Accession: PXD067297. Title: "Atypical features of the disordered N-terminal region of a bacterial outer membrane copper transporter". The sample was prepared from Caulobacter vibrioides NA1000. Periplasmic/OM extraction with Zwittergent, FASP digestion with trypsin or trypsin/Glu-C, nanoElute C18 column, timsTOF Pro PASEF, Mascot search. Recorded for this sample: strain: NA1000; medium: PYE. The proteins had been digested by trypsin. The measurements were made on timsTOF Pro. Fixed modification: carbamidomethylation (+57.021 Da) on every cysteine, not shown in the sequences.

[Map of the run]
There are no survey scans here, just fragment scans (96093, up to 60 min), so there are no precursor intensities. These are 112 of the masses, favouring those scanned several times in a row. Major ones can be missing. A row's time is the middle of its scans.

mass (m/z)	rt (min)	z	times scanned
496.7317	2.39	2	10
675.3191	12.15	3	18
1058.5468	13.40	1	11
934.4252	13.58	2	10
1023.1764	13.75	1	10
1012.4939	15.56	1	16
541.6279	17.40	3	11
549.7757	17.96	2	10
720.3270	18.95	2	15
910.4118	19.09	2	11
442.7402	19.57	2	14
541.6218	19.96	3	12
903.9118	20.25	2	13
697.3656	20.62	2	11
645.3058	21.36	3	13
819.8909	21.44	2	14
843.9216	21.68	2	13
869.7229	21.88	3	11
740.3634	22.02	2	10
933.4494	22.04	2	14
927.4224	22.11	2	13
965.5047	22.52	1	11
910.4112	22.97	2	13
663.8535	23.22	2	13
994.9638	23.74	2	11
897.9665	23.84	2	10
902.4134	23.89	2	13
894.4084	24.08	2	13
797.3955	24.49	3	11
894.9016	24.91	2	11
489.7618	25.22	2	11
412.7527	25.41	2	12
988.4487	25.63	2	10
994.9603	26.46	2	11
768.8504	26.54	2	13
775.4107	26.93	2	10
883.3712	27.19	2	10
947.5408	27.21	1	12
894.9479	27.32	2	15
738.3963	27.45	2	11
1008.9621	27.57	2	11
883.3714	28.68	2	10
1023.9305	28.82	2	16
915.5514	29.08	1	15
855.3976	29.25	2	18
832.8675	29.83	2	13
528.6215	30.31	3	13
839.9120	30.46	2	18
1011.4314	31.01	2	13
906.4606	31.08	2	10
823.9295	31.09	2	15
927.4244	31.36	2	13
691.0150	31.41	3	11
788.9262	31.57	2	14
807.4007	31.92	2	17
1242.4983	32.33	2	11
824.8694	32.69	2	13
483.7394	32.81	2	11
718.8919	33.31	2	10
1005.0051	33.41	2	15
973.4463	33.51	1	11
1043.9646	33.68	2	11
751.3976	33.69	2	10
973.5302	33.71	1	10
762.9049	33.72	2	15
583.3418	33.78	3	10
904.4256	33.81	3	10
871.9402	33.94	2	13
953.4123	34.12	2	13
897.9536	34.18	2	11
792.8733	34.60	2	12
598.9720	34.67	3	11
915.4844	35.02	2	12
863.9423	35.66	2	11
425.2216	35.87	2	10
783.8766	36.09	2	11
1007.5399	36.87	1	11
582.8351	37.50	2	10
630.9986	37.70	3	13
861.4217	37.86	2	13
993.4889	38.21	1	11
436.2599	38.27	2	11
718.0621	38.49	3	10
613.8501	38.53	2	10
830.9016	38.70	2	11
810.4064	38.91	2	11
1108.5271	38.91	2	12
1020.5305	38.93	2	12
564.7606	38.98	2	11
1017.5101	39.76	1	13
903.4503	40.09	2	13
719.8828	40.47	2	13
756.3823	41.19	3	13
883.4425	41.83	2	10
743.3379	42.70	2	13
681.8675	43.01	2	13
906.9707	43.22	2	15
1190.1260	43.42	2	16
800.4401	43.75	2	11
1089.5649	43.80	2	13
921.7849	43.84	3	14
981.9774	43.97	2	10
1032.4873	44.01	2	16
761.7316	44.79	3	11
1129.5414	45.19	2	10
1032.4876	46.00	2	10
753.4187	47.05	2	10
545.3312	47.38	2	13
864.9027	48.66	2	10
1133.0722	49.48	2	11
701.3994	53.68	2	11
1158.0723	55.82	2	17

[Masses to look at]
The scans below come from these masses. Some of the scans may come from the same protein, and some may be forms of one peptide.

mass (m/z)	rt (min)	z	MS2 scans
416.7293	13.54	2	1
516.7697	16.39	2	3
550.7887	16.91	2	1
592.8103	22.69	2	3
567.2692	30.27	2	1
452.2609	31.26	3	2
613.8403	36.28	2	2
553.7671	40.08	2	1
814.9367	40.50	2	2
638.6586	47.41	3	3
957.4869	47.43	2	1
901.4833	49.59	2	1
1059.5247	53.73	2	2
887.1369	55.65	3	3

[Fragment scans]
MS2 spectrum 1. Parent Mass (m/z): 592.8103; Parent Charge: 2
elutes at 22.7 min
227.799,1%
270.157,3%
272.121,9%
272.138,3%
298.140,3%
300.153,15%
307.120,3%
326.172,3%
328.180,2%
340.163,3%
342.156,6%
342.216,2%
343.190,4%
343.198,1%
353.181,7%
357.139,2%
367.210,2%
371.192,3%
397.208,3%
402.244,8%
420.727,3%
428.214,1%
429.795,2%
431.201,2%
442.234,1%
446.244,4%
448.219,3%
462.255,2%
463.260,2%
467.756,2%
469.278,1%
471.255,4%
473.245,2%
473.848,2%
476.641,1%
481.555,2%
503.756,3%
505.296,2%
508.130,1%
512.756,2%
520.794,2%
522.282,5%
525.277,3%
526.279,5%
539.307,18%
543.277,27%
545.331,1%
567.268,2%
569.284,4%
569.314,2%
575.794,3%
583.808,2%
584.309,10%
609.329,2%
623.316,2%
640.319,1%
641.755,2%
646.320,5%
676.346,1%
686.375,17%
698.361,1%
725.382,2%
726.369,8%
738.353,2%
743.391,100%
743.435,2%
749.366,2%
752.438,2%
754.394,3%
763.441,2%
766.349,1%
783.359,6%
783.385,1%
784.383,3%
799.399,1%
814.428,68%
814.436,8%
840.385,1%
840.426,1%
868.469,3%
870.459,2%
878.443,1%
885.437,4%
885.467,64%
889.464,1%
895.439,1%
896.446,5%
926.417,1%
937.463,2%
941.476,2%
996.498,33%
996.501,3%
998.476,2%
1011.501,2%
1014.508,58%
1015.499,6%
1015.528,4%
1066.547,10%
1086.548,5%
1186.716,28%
Call: VAEAAGFHLNR
Estimated confidence: high, 99%
Fragment ions: y3 (402.244); y4 (539.307); y5 (686.375); y6 (743.391); y7 (814.428); y8 (885.467); y9 (1014.508); y10²⁺ (543.277); b3 (300.153); b4 (371.192); b5 (442.234); b7 (646.320); b8 (783.385); b9 (896.446); y2-NH3 (272.138); y4-NH3 (522.282); y6-NH3 (726.369); y9-H2O (996.501); b4-H2O (353.181); b9-H2O (878.443); a4 (343.198); a9 (868.469); parent-H2O²⁺ (583.808); parent-NH3²⁺ (584.309); AEA internal (272.121); GFH internal (342.156)

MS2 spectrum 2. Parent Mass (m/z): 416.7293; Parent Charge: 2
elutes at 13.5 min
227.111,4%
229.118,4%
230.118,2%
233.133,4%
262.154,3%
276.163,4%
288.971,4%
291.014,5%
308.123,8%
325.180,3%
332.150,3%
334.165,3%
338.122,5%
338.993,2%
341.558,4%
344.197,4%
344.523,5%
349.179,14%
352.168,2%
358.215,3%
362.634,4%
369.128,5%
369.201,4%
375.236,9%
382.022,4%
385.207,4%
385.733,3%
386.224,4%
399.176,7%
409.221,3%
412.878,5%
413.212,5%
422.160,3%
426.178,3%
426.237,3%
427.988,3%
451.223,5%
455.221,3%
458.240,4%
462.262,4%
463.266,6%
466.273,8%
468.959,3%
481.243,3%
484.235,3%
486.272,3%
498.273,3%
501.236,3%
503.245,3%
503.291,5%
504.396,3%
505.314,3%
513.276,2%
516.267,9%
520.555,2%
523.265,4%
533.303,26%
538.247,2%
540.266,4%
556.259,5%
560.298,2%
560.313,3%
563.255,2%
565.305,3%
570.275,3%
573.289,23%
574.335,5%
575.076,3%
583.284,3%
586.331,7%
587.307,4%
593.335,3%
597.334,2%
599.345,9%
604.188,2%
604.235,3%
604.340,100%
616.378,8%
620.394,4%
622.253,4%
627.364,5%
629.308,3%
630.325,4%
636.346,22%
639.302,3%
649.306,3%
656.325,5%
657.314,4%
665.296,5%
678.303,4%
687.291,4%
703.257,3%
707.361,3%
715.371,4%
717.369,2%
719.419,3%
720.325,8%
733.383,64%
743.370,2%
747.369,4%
Call: VEAALSSR
Estimated confidence: high, 99%
Fragment ions: y2 (262.154); y3 (349.179); y4 (462.262); y5 (533.303); y6 (604.340); y7 (733.383); b2 (229.118); y6-H2O (586.331); y7-H2O (715.371); EAAL internal (385.207)

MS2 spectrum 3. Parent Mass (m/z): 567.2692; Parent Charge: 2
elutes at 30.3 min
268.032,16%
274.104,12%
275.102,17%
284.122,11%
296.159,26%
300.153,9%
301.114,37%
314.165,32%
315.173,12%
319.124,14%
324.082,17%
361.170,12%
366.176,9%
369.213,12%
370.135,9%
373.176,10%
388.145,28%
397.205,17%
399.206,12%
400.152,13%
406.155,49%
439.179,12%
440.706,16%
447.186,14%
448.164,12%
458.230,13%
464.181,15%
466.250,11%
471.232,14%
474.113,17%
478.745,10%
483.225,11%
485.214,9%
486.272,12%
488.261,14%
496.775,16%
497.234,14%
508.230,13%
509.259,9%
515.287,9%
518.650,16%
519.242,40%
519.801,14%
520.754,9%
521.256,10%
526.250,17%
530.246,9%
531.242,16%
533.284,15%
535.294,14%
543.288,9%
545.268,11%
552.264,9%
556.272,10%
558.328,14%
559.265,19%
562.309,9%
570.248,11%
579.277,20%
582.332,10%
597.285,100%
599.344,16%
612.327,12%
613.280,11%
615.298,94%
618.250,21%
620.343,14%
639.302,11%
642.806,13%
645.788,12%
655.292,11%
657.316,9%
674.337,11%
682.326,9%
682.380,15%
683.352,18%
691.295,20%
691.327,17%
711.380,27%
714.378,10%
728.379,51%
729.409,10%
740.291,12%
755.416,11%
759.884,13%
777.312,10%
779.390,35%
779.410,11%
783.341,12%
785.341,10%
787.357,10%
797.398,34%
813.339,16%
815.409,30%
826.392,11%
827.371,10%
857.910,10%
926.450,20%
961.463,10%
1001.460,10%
Call: EALETALSEGN
Estimated confidence: high, 99%
Fragment ions: y3 (319.124); y4 (406.155); y5 (519.242); y7 (691.327); b3 (314.165); b6 (615.298); b7 (728.379); b8 (815.409); b10 (1001.460); y3-H2O (301.114); y4-H2O (388.145); b3-H2O (296.159); b5-H2O (526.250); b6-H2O (597.285); b8-H2O (797.398); b9-H2O (926.450); SEG internal (274.104)

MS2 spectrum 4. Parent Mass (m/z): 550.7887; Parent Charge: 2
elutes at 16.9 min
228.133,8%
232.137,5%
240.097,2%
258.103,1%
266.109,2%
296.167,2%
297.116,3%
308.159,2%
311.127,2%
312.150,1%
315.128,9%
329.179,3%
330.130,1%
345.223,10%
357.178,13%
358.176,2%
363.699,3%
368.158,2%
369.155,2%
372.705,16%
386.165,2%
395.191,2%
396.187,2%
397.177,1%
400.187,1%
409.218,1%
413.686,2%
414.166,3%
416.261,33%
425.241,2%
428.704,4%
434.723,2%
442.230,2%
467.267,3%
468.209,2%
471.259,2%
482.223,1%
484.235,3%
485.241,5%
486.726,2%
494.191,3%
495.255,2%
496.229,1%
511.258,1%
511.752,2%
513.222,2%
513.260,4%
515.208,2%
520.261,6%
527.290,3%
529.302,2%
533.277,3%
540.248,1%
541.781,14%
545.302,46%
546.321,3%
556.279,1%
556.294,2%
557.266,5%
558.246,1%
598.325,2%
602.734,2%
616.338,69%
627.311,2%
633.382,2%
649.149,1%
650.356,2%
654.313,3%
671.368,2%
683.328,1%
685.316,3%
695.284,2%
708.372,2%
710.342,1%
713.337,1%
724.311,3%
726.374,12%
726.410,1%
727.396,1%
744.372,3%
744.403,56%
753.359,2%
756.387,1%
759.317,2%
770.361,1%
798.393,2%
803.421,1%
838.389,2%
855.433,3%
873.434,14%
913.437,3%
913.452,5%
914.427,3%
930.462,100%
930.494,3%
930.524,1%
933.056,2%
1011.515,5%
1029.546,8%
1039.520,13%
Call: AVGEQAEAIGR
Estimated confidence: high, 99%
Fragment ions: y2 (232.137); y3 (345.223); y4 (416.261); y5 (545.302); y6 (616.338); y7 (744.403); y7²⁺ (372.705); y8 (873.434); y9 (930.462); y10 (1029.546); b3 (228.133); b4 (357.178); b5 (485.241); b6 (556.279); b7 (685.316); y5-H2O (527.290); y6-H2O (598.325); y7-H2O²⁺ (363.699); y8-H2O (855.433); y8-NH3²⁺ (428.704); y9-NH3 (913.437); y10-H2O (1011.515); b5-NH3 (468.209); a4 (329.179); parent-H2O²⁺ (541.781); GEQ internal (315.128); GEQA internal (386.165)

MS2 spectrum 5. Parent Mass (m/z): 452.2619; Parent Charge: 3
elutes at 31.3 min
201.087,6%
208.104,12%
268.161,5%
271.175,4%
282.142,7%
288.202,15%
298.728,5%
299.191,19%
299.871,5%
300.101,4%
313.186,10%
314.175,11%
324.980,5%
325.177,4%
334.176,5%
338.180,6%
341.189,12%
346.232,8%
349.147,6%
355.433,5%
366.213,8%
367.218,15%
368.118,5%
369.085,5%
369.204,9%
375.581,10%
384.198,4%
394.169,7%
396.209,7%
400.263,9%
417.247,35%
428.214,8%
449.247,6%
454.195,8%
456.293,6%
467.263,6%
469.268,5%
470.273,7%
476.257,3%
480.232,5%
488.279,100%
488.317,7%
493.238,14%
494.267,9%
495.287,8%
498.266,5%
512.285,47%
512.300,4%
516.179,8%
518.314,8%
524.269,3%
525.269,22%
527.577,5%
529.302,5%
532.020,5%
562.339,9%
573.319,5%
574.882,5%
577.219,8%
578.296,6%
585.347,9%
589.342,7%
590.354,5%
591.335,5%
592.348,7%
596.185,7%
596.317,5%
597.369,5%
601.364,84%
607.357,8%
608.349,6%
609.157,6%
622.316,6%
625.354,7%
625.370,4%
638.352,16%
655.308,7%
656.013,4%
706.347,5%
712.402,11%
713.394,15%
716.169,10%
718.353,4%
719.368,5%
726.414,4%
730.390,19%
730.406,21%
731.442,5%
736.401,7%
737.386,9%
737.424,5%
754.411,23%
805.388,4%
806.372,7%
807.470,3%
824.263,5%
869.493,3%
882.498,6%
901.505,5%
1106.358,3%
Call: KTPQGLEIAELR
Estimated confidence: medium, 70%
Next best: KTPQGLELAELR (very low, 30%)
The sequence fits with Ile and with Leu.
Fragment ions (best match): y2 (288.202); y3 (417.247); y4 (488.279); y5 (601.364); y6 (730.406); b5 (512.285); b6 (625.370); b6²⁺ (313.186); b7 (754.411); y2-NH3 (271.175); y4-H2O (470.273); y6-H2O (712.402); y6-NH3 (713.394); y8-H2O (882.498); b5-H2O (494.267); b6-H2O (607.357); b6-NH3 (608.349); b7-H2O (736.401); b7-NH3 (737.386); a6 (597.369); a7 (726.414); AE internal (201.087); QGLE internal (428.214); PQGLE internal (525.269); PQGLEI internal (638.352)

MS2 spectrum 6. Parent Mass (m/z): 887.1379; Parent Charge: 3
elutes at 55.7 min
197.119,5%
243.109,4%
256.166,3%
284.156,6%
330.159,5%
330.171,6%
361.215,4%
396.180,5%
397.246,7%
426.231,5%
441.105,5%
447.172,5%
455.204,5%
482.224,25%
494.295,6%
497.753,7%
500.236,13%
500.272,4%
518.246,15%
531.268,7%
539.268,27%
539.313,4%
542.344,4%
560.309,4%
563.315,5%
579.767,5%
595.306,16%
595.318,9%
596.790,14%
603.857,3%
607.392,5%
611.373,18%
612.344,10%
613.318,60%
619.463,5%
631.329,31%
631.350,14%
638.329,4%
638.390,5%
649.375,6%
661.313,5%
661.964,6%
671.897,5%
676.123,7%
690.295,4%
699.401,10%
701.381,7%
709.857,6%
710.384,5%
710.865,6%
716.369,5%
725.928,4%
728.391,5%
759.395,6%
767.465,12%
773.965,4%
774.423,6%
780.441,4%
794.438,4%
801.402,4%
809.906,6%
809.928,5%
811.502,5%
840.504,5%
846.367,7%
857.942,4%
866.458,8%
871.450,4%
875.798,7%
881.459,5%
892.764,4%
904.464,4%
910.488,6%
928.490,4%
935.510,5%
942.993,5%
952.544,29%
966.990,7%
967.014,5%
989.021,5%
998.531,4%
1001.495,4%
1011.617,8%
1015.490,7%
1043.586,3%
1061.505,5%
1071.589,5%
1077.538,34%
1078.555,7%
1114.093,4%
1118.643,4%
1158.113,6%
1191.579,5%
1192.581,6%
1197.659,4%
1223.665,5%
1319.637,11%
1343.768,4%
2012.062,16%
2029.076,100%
Call: SELSTIPTVLTVVGANPDAYAQAVSR
Estimated confidence: high, 99%
Fragment ions: y3 (361.215); y5 (560.309); y6 (631.350); y10 (1077.538); y10²⁺ (539.268); y11 (1191.579); y13 (1319.637); y14²⁺ (709.857); y15²⁺ (759.395); y16²⁺ (809.906); y17²⁺ (866.458); y21²⁺ (1071.589); b3 (330.171); b5 (518.246); b6 (631.329); b7 (728.391); b9 (928.490); b20 (2029.076); y9-NH3²⁺ (482.224); y16-NH3²⁺ (801.402); y17-NH3²⁺ (857.942); b5-H2O (500.236); b6-H2O (613.318); b7-H2O (710.384); b9-H2O (910.488); b12-H2O (1223.665); b20-NH3 (2012.062); parent-NH3³⁺ (881.459); GAN internal (243.109); VVG internal (256.166); PTVLTV internal (611.373); y11 isotope (1192.581)

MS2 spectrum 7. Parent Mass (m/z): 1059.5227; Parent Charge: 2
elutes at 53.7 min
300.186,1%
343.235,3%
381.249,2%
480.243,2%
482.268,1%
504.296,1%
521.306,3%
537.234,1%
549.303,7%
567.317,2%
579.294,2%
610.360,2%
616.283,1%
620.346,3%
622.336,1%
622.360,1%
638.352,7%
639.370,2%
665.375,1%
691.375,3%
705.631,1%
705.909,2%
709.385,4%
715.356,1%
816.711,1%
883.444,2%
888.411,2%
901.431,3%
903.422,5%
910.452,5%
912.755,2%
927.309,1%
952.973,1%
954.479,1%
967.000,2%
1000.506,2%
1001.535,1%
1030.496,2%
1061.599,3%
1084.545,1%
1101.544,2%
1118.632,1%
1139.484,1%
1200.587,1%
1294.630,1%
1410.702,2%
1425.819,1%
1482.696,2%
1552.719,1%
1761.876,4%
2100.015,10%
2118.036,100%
Call: EGLGPLAADFFVEGGDAEPVK
Estimated confidence: fairly high, 90%
Fragment ions: y3 (343.235); y7 (715.356); y9 (901.431); y10 (1000.506); y12 (1294.630); y17 (1761.876); b6 (567.317); b7 (638.352); b8 (709.385); b6-H2O (549.303); b7-H2O (620.346); b8-H2O (691.375); a7 (610.360); parent (2118.036)

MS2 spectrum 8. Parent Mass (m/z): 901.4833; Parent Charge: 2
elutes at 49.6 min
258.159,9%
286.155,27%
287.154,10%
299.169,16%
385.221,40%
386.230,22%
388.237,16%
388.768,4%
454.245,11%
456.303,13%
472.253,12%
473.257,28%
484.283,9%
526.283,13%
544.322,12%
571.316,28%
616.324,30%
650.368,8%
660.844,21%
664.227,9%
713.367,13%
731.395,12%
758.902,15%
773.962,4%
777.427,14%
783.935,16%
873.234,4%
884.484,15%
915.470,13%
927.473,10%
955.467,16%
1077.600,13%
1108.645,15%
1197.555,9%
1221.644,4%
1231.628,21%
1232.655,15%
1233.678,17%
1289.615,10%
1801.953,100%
Call: WVVVSPGGDGTQFLLAR
Estimated confidence: fairly high, 90%
Fragment ions: y12 (1231.628); y12²⁺ (616.324); y15²⁺ (758.902); b2 (286.155); b3 (385.221); b4 (484.283); b5 (571.316); b6-H2O (650.368); a2 (258.159); parent (1801.953)

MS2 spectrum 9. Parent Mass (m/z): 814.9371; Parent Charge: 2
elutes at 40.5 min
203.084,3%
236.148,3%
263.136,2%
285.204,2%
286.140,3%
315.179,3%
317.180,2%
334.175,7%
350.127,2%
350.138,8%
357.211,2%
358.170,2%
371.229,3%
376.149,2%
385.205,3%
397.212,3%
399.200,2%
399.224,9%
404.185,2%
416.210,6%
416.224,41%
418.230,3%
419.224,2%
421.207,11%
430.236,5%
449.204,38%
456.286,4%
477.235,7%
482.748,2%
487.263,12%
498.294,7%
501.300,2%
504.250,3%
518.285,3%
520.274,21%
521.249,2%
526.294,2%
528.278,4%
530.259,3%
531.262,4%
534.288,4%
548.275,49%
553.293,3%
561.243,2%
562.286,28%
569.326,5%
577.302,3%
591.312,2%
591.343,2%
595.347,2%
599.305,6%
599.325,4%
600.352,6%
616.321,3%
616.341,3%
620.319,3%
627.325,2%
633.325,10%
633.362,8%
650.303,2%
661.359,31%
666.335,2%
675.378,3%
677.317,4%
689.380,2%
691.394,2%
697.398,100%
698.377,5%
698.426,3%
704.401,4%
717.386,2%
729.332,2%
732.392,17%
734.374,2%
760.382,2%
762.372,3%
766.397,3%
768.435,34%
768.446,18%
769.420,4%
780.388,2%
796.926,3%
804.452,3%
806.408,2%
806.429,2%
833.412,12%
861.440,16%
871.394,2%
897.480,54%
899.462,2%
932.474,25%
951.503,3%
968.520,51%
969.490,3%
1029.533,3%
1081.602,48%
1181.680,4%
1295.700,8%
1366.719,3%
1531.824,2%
Call: VYADVLAEAPIAPGSR
Estimated confidence: high, 99%
Fragment ions: y4 (416.224); y5 (487.263); y6 (600.352); y7 (697.398); y8 (768.435); y9 (897.480); y10 (968.520); y11 (1081.602); y13 (1295.700); y14 (1366.719); b2 (263.136); b3 (334.175); b4 (449.204); b5 (548.275); b6 (661.359); b7 (732.392); b8 (861.440); b9 (932.474); b10 (1029.533); y4-NH3 (399.200); y10-NH3 (951.503); b5-H2O (530.259); a4 (421.207); a5 (520.274); a6 (633.362); a7 (704.401); parent-NH3²⁺ (806.429); ADV internal (286.140); YAD internal (350.138); ADVL internal (399.224)

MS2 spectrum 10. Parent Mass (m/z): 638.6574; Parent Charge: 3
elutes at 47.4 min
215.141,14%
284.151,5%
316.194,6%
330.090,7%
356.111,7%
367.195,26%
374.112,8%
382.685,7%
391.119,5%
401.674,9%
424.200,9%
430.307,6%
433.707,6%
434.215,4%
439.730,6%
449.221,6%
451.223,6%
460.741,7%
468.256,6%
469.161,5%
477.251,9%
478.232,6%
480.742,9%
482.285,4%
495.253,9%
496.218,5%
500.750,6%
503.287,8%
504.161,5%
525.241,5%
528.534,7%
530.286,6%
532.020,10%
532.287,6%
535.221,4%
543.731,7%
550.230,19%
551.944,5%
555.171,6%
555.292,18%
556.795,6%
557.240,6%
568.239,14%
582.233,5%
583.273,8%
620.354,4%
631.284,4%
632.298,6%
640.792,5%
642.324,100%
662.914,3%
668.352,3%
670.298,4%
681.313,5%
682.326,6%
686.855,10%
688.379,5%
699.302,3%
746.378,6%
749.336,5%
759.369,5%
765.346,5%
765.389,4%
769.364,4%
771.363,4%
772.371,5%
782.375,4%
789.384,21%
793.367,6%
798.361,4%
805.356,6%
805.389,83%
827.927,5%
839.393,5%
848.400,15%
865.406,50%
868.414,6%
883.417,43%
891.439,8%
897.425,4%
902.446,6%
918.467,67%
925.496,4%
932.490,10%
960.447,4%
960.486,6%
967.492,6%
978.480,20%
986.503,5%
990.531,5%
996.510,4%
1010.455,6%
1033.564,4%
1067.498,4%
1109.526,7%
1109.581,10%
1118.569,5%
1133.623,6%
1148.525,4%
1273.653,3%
Call: VDHTDLTTLLYFQGYK
Estimated confidence: high, 99%
Fragment ions: y3 (367.195); y4 (495.253); y5 (642.324); y6 (805.389); y7 (918.467); b5 (568.239); b6 (681.313); b7 (782.375); b8 (883.417); b9 (996.510); b10 (1109.581); b10²⁺ (555.292); y4-NH3 (478.232); y7-NH3²⁺ (451.223); b5-H2O (550.230); b7-H2O²⁺ (382.685); b8-H2O (865.406); b9-H2O (978.480); b13-H2O²⁺ (765.389); LT internal (215.141); YFQG internal (496.218)

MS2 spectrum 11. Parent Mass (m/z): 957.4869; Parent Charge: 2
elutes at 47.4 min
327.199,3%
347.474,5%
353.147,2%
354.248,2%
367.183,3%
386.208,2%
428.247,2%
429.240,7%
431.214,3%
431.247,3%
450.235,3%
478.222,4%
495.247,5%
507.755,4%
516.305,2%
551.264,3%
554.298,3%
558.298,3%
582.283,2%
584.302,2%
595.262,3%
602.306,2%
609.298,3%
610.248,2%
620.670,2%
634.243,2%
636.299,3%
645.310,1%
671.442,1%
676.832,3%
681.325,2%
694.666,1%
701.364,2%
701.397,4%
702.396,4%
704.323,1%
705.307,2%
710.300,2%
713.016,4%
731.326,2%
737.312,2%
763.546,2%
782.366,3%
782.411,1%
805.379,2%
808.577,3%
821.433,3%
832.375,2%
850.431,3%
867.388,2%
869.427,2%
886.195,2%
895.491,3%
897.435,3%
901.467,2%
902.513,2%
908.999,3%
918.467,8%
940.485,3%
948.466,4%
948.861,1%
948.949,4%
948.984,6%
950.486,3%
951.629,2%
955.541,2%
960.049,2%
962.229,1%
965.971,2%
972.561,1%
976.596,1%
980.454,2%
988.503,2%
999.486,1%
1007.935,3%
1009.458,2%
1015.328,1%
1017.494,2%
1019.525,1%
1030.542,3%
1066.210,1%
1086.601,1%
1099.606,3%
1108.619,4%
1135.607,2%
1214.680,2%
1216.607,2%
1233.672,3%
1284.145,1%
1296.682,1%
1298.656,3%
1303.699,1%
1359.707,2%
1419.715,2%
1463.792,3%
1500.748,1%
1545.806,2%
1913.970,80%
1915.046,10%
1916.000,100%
The same neutral mass as scan 10, at another charge and at about the same time. Shared peaks include that scan's b6, b7, y4, y6 and y7.
Call: VDHTDLTTLLYFQGYK
Estimated confidence: fairly high, 90%
Fragment ions: y4 (495.247); y6 (805.379); y7 (918.467); y10 (1233.672); y14²⁺ (850.431); b6 (681.325); b7 (782.366); b12 (1419.715); y4-NH3 (478.222); y9-NH3²⁺ (558.298); y10-NH3 (1216.607); y13-NH3 (1545.806); b12-H2O²⁺ (701.364); parent-H2O²⁺ (948.466); parent-NH3²⁺ (948.984)

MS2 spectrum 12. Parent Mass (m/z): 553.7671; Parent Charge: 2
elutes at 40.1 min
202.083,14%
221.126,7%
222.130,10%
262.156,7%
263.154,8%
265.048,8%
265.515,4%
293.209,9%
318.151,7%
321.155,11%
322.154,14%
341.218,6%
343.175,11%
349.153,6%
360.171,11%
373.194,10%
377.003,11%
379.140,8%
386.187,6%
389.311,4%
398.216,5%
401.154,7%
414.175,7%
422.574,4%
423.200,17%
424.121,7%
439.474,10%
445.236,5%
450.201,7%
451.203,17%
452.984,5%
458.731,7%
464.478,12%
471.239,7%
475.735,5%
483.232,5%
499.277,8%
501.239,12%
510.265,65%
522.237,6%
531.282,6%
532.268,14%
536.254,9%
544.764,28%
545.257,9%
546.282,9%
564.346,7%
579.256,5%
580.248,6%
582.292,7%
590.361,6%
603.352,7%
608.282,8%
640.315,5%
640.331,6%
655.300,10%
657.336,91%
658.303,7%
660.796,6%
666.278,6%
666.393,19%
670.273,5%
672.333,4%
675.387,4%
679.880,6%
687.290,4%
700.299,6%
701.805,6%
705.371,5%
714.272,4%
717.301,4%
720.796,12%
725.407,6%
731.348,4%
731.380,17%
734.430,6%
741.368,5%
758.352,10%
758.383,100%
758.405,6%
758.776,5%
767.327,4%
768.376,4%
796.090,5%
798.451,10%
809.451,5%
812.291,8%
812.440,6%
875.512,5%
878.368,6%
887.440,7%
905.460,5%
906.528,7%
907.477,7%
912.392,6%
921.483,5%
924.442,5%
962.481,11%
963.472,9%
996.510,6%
Call: SGGFTFFTSR
Estimated confidence: high, 99%
Fragment ions: y2 (262.156); y4 (510.265); y5 (657.336); y6 (758.383); y7 (905.460); y8 (962.481); b3 (202.083); b4 (349.153); b5 (450.201); y5-NH3 (640.315); y6-NH3 (741.368); y7-H2O (887.440); y9-H2O²⁺ (501.239); b6-H2O (579.256); a4 (321.155); parent-H2O²⁺ (544.764); parent-NH3²⁺ (545.257)

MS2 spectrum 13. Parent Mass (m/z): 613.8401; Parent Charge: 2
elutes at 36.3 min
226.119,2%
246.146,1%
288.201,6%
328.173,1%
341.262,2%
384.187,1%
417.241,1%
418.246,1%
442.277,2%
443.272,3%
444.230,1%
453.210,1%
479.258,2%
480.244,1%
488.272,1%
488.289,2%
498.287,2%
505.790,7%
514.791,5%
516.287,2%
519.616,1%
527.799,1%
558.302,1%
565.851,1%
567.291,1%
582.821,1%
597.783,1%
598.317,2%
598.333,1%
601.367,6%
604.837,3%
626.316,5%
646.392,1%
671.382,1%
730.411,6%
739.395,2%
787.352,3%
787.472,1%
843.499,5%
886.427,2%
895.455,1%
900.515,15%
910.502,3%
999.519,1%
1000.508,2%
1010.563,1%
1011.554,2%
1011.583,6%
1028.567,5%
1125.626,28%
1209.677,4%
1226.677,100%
Call: TPQGLEIAELR
Estimated confidence: medium, 70%
Next best: TPQGLELAELR (very low, 30%)
The sequence fits with Ile and with Leu.
Fragment ions (best match): y2 (288.201); y3 (417.241); y4 (488.289); y5 (601.367); y6 (730.411); y7 (843.499); y8 (900.515); y9 (1028.567); y9²⁺ (514.791); y10 (1125.626); b4 (384.187); b6 (626.316); b7 (739.395); y9-H2O (1010.563); y9-NH3 (1011.554); y9-H2O²⁺ (505.790); b5-H2O (479.258); b5-NH3 (480.244); a6 (598.317); parent-H2O²⁺ (604.837); parent (1226.677)

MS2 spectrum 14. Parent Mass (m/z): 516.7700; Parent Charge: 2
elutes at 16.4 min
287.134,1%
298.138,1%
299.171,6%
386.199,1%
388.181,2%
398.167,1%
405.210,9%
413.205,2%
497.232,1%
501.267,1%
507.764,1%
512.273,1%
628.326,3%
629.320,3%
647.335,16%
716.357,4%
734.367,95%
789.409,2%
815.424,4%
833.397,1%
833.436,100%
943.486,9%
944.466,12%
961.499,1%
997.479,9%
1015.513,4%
Call: AQVSEITER
Estimated confidence: high, 99%
Fragment ions: y3 (405.210); y5 (647.335); y6 (734.367); y7 (833.436); y8 (961.499); b3 (299.171); b4 (386.199); b6 (628.326); y2-NH3 (287.134); y3-NH3 (388.181); y4-NH3 (501.267); y5-H2O (629.320); y6-H2O (716.357); y7-H2O (815.424); y8-H2O (943.486); y8-NH3 (944.466); b5-H2O (497.232); parent-H2O²⁺ (507.764)

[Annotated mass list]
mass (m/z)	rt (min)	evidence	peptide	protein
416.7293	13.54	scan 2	VEAALSSR	Phosphoserine phosphatase (A0A0H3C974)
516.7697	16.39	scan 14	AQVSEITER	Phosphoserine phosphatase (A0A0H3C974)
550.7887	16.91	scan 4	AVGEQAEAIGR	Glyoxalase family protein (A0A0H3C868)
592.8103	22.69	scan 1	VAEAAGFHLNR	Phosphoserine phosphatase (A0A0H3C974)
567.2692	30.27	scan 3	EALETALSEGN	Antitoxin protein (A0A0H3C712)
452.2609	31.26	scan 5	KTPQGLEIAELR (I or L uncertain)	CusF-family protein (A0A0H3C8Y5)
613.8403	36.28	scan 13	TPQGLEIAELR (I or L uncertain)	CusF-family protein (A0A0H3C8Y5)
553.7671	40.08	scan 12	SGGFTFFTSR	Phosphoserine phosphatase (A0A0H3C974)
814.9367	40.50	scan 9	VYADVLAEAPIAPGSR	CusF-family protein (A0A0H3C8Y5)
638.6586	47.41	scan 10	VDHTDLTTLLYFQGYK	Phosphoserine phosphatase (A0A0H3C974)
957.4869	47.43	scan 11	VDHTDLTTLLYFQGYK	Phosphoserine phosphatase (A0A0H3C974)
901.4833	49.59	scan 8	WVVVSPGGDGTQFLLAR	Glyoxalase family protein (A0A0H3C868)
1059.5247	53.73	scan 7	EGLGPLAADFFVEGGDAEPVK	Phosphoserine phosphatase (A0A0H3C974)
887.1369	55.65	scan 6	SELSTIPTVLTVVGANPDAYAQAVSR	Phosphoserine phosphatase (A0A0H3C974)

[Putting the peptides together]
- Scans 1, 2, 6, 7, 10, 11, 12 and 14: 7 peptides of Phosphoserine phosphatase (CCNA_02182, A0A0H3C974). These scans cover residues 2-35, 37-57, 105-113, 172-192 and 271-286 of its 292 residues.
- Scans 4 and 8: 2 peptides of Glyoxalase family protein (CCNA_02101, A0A0H3C868). These scans cover residues 42-69 of its 128 residues.
- Scans 5, 9 and 13: 3 peptides of CusF-family protein (CCNA_02096, A0A0H3C8Y5). These scans cover residues 79-94 and 101-112 of its 122 residues.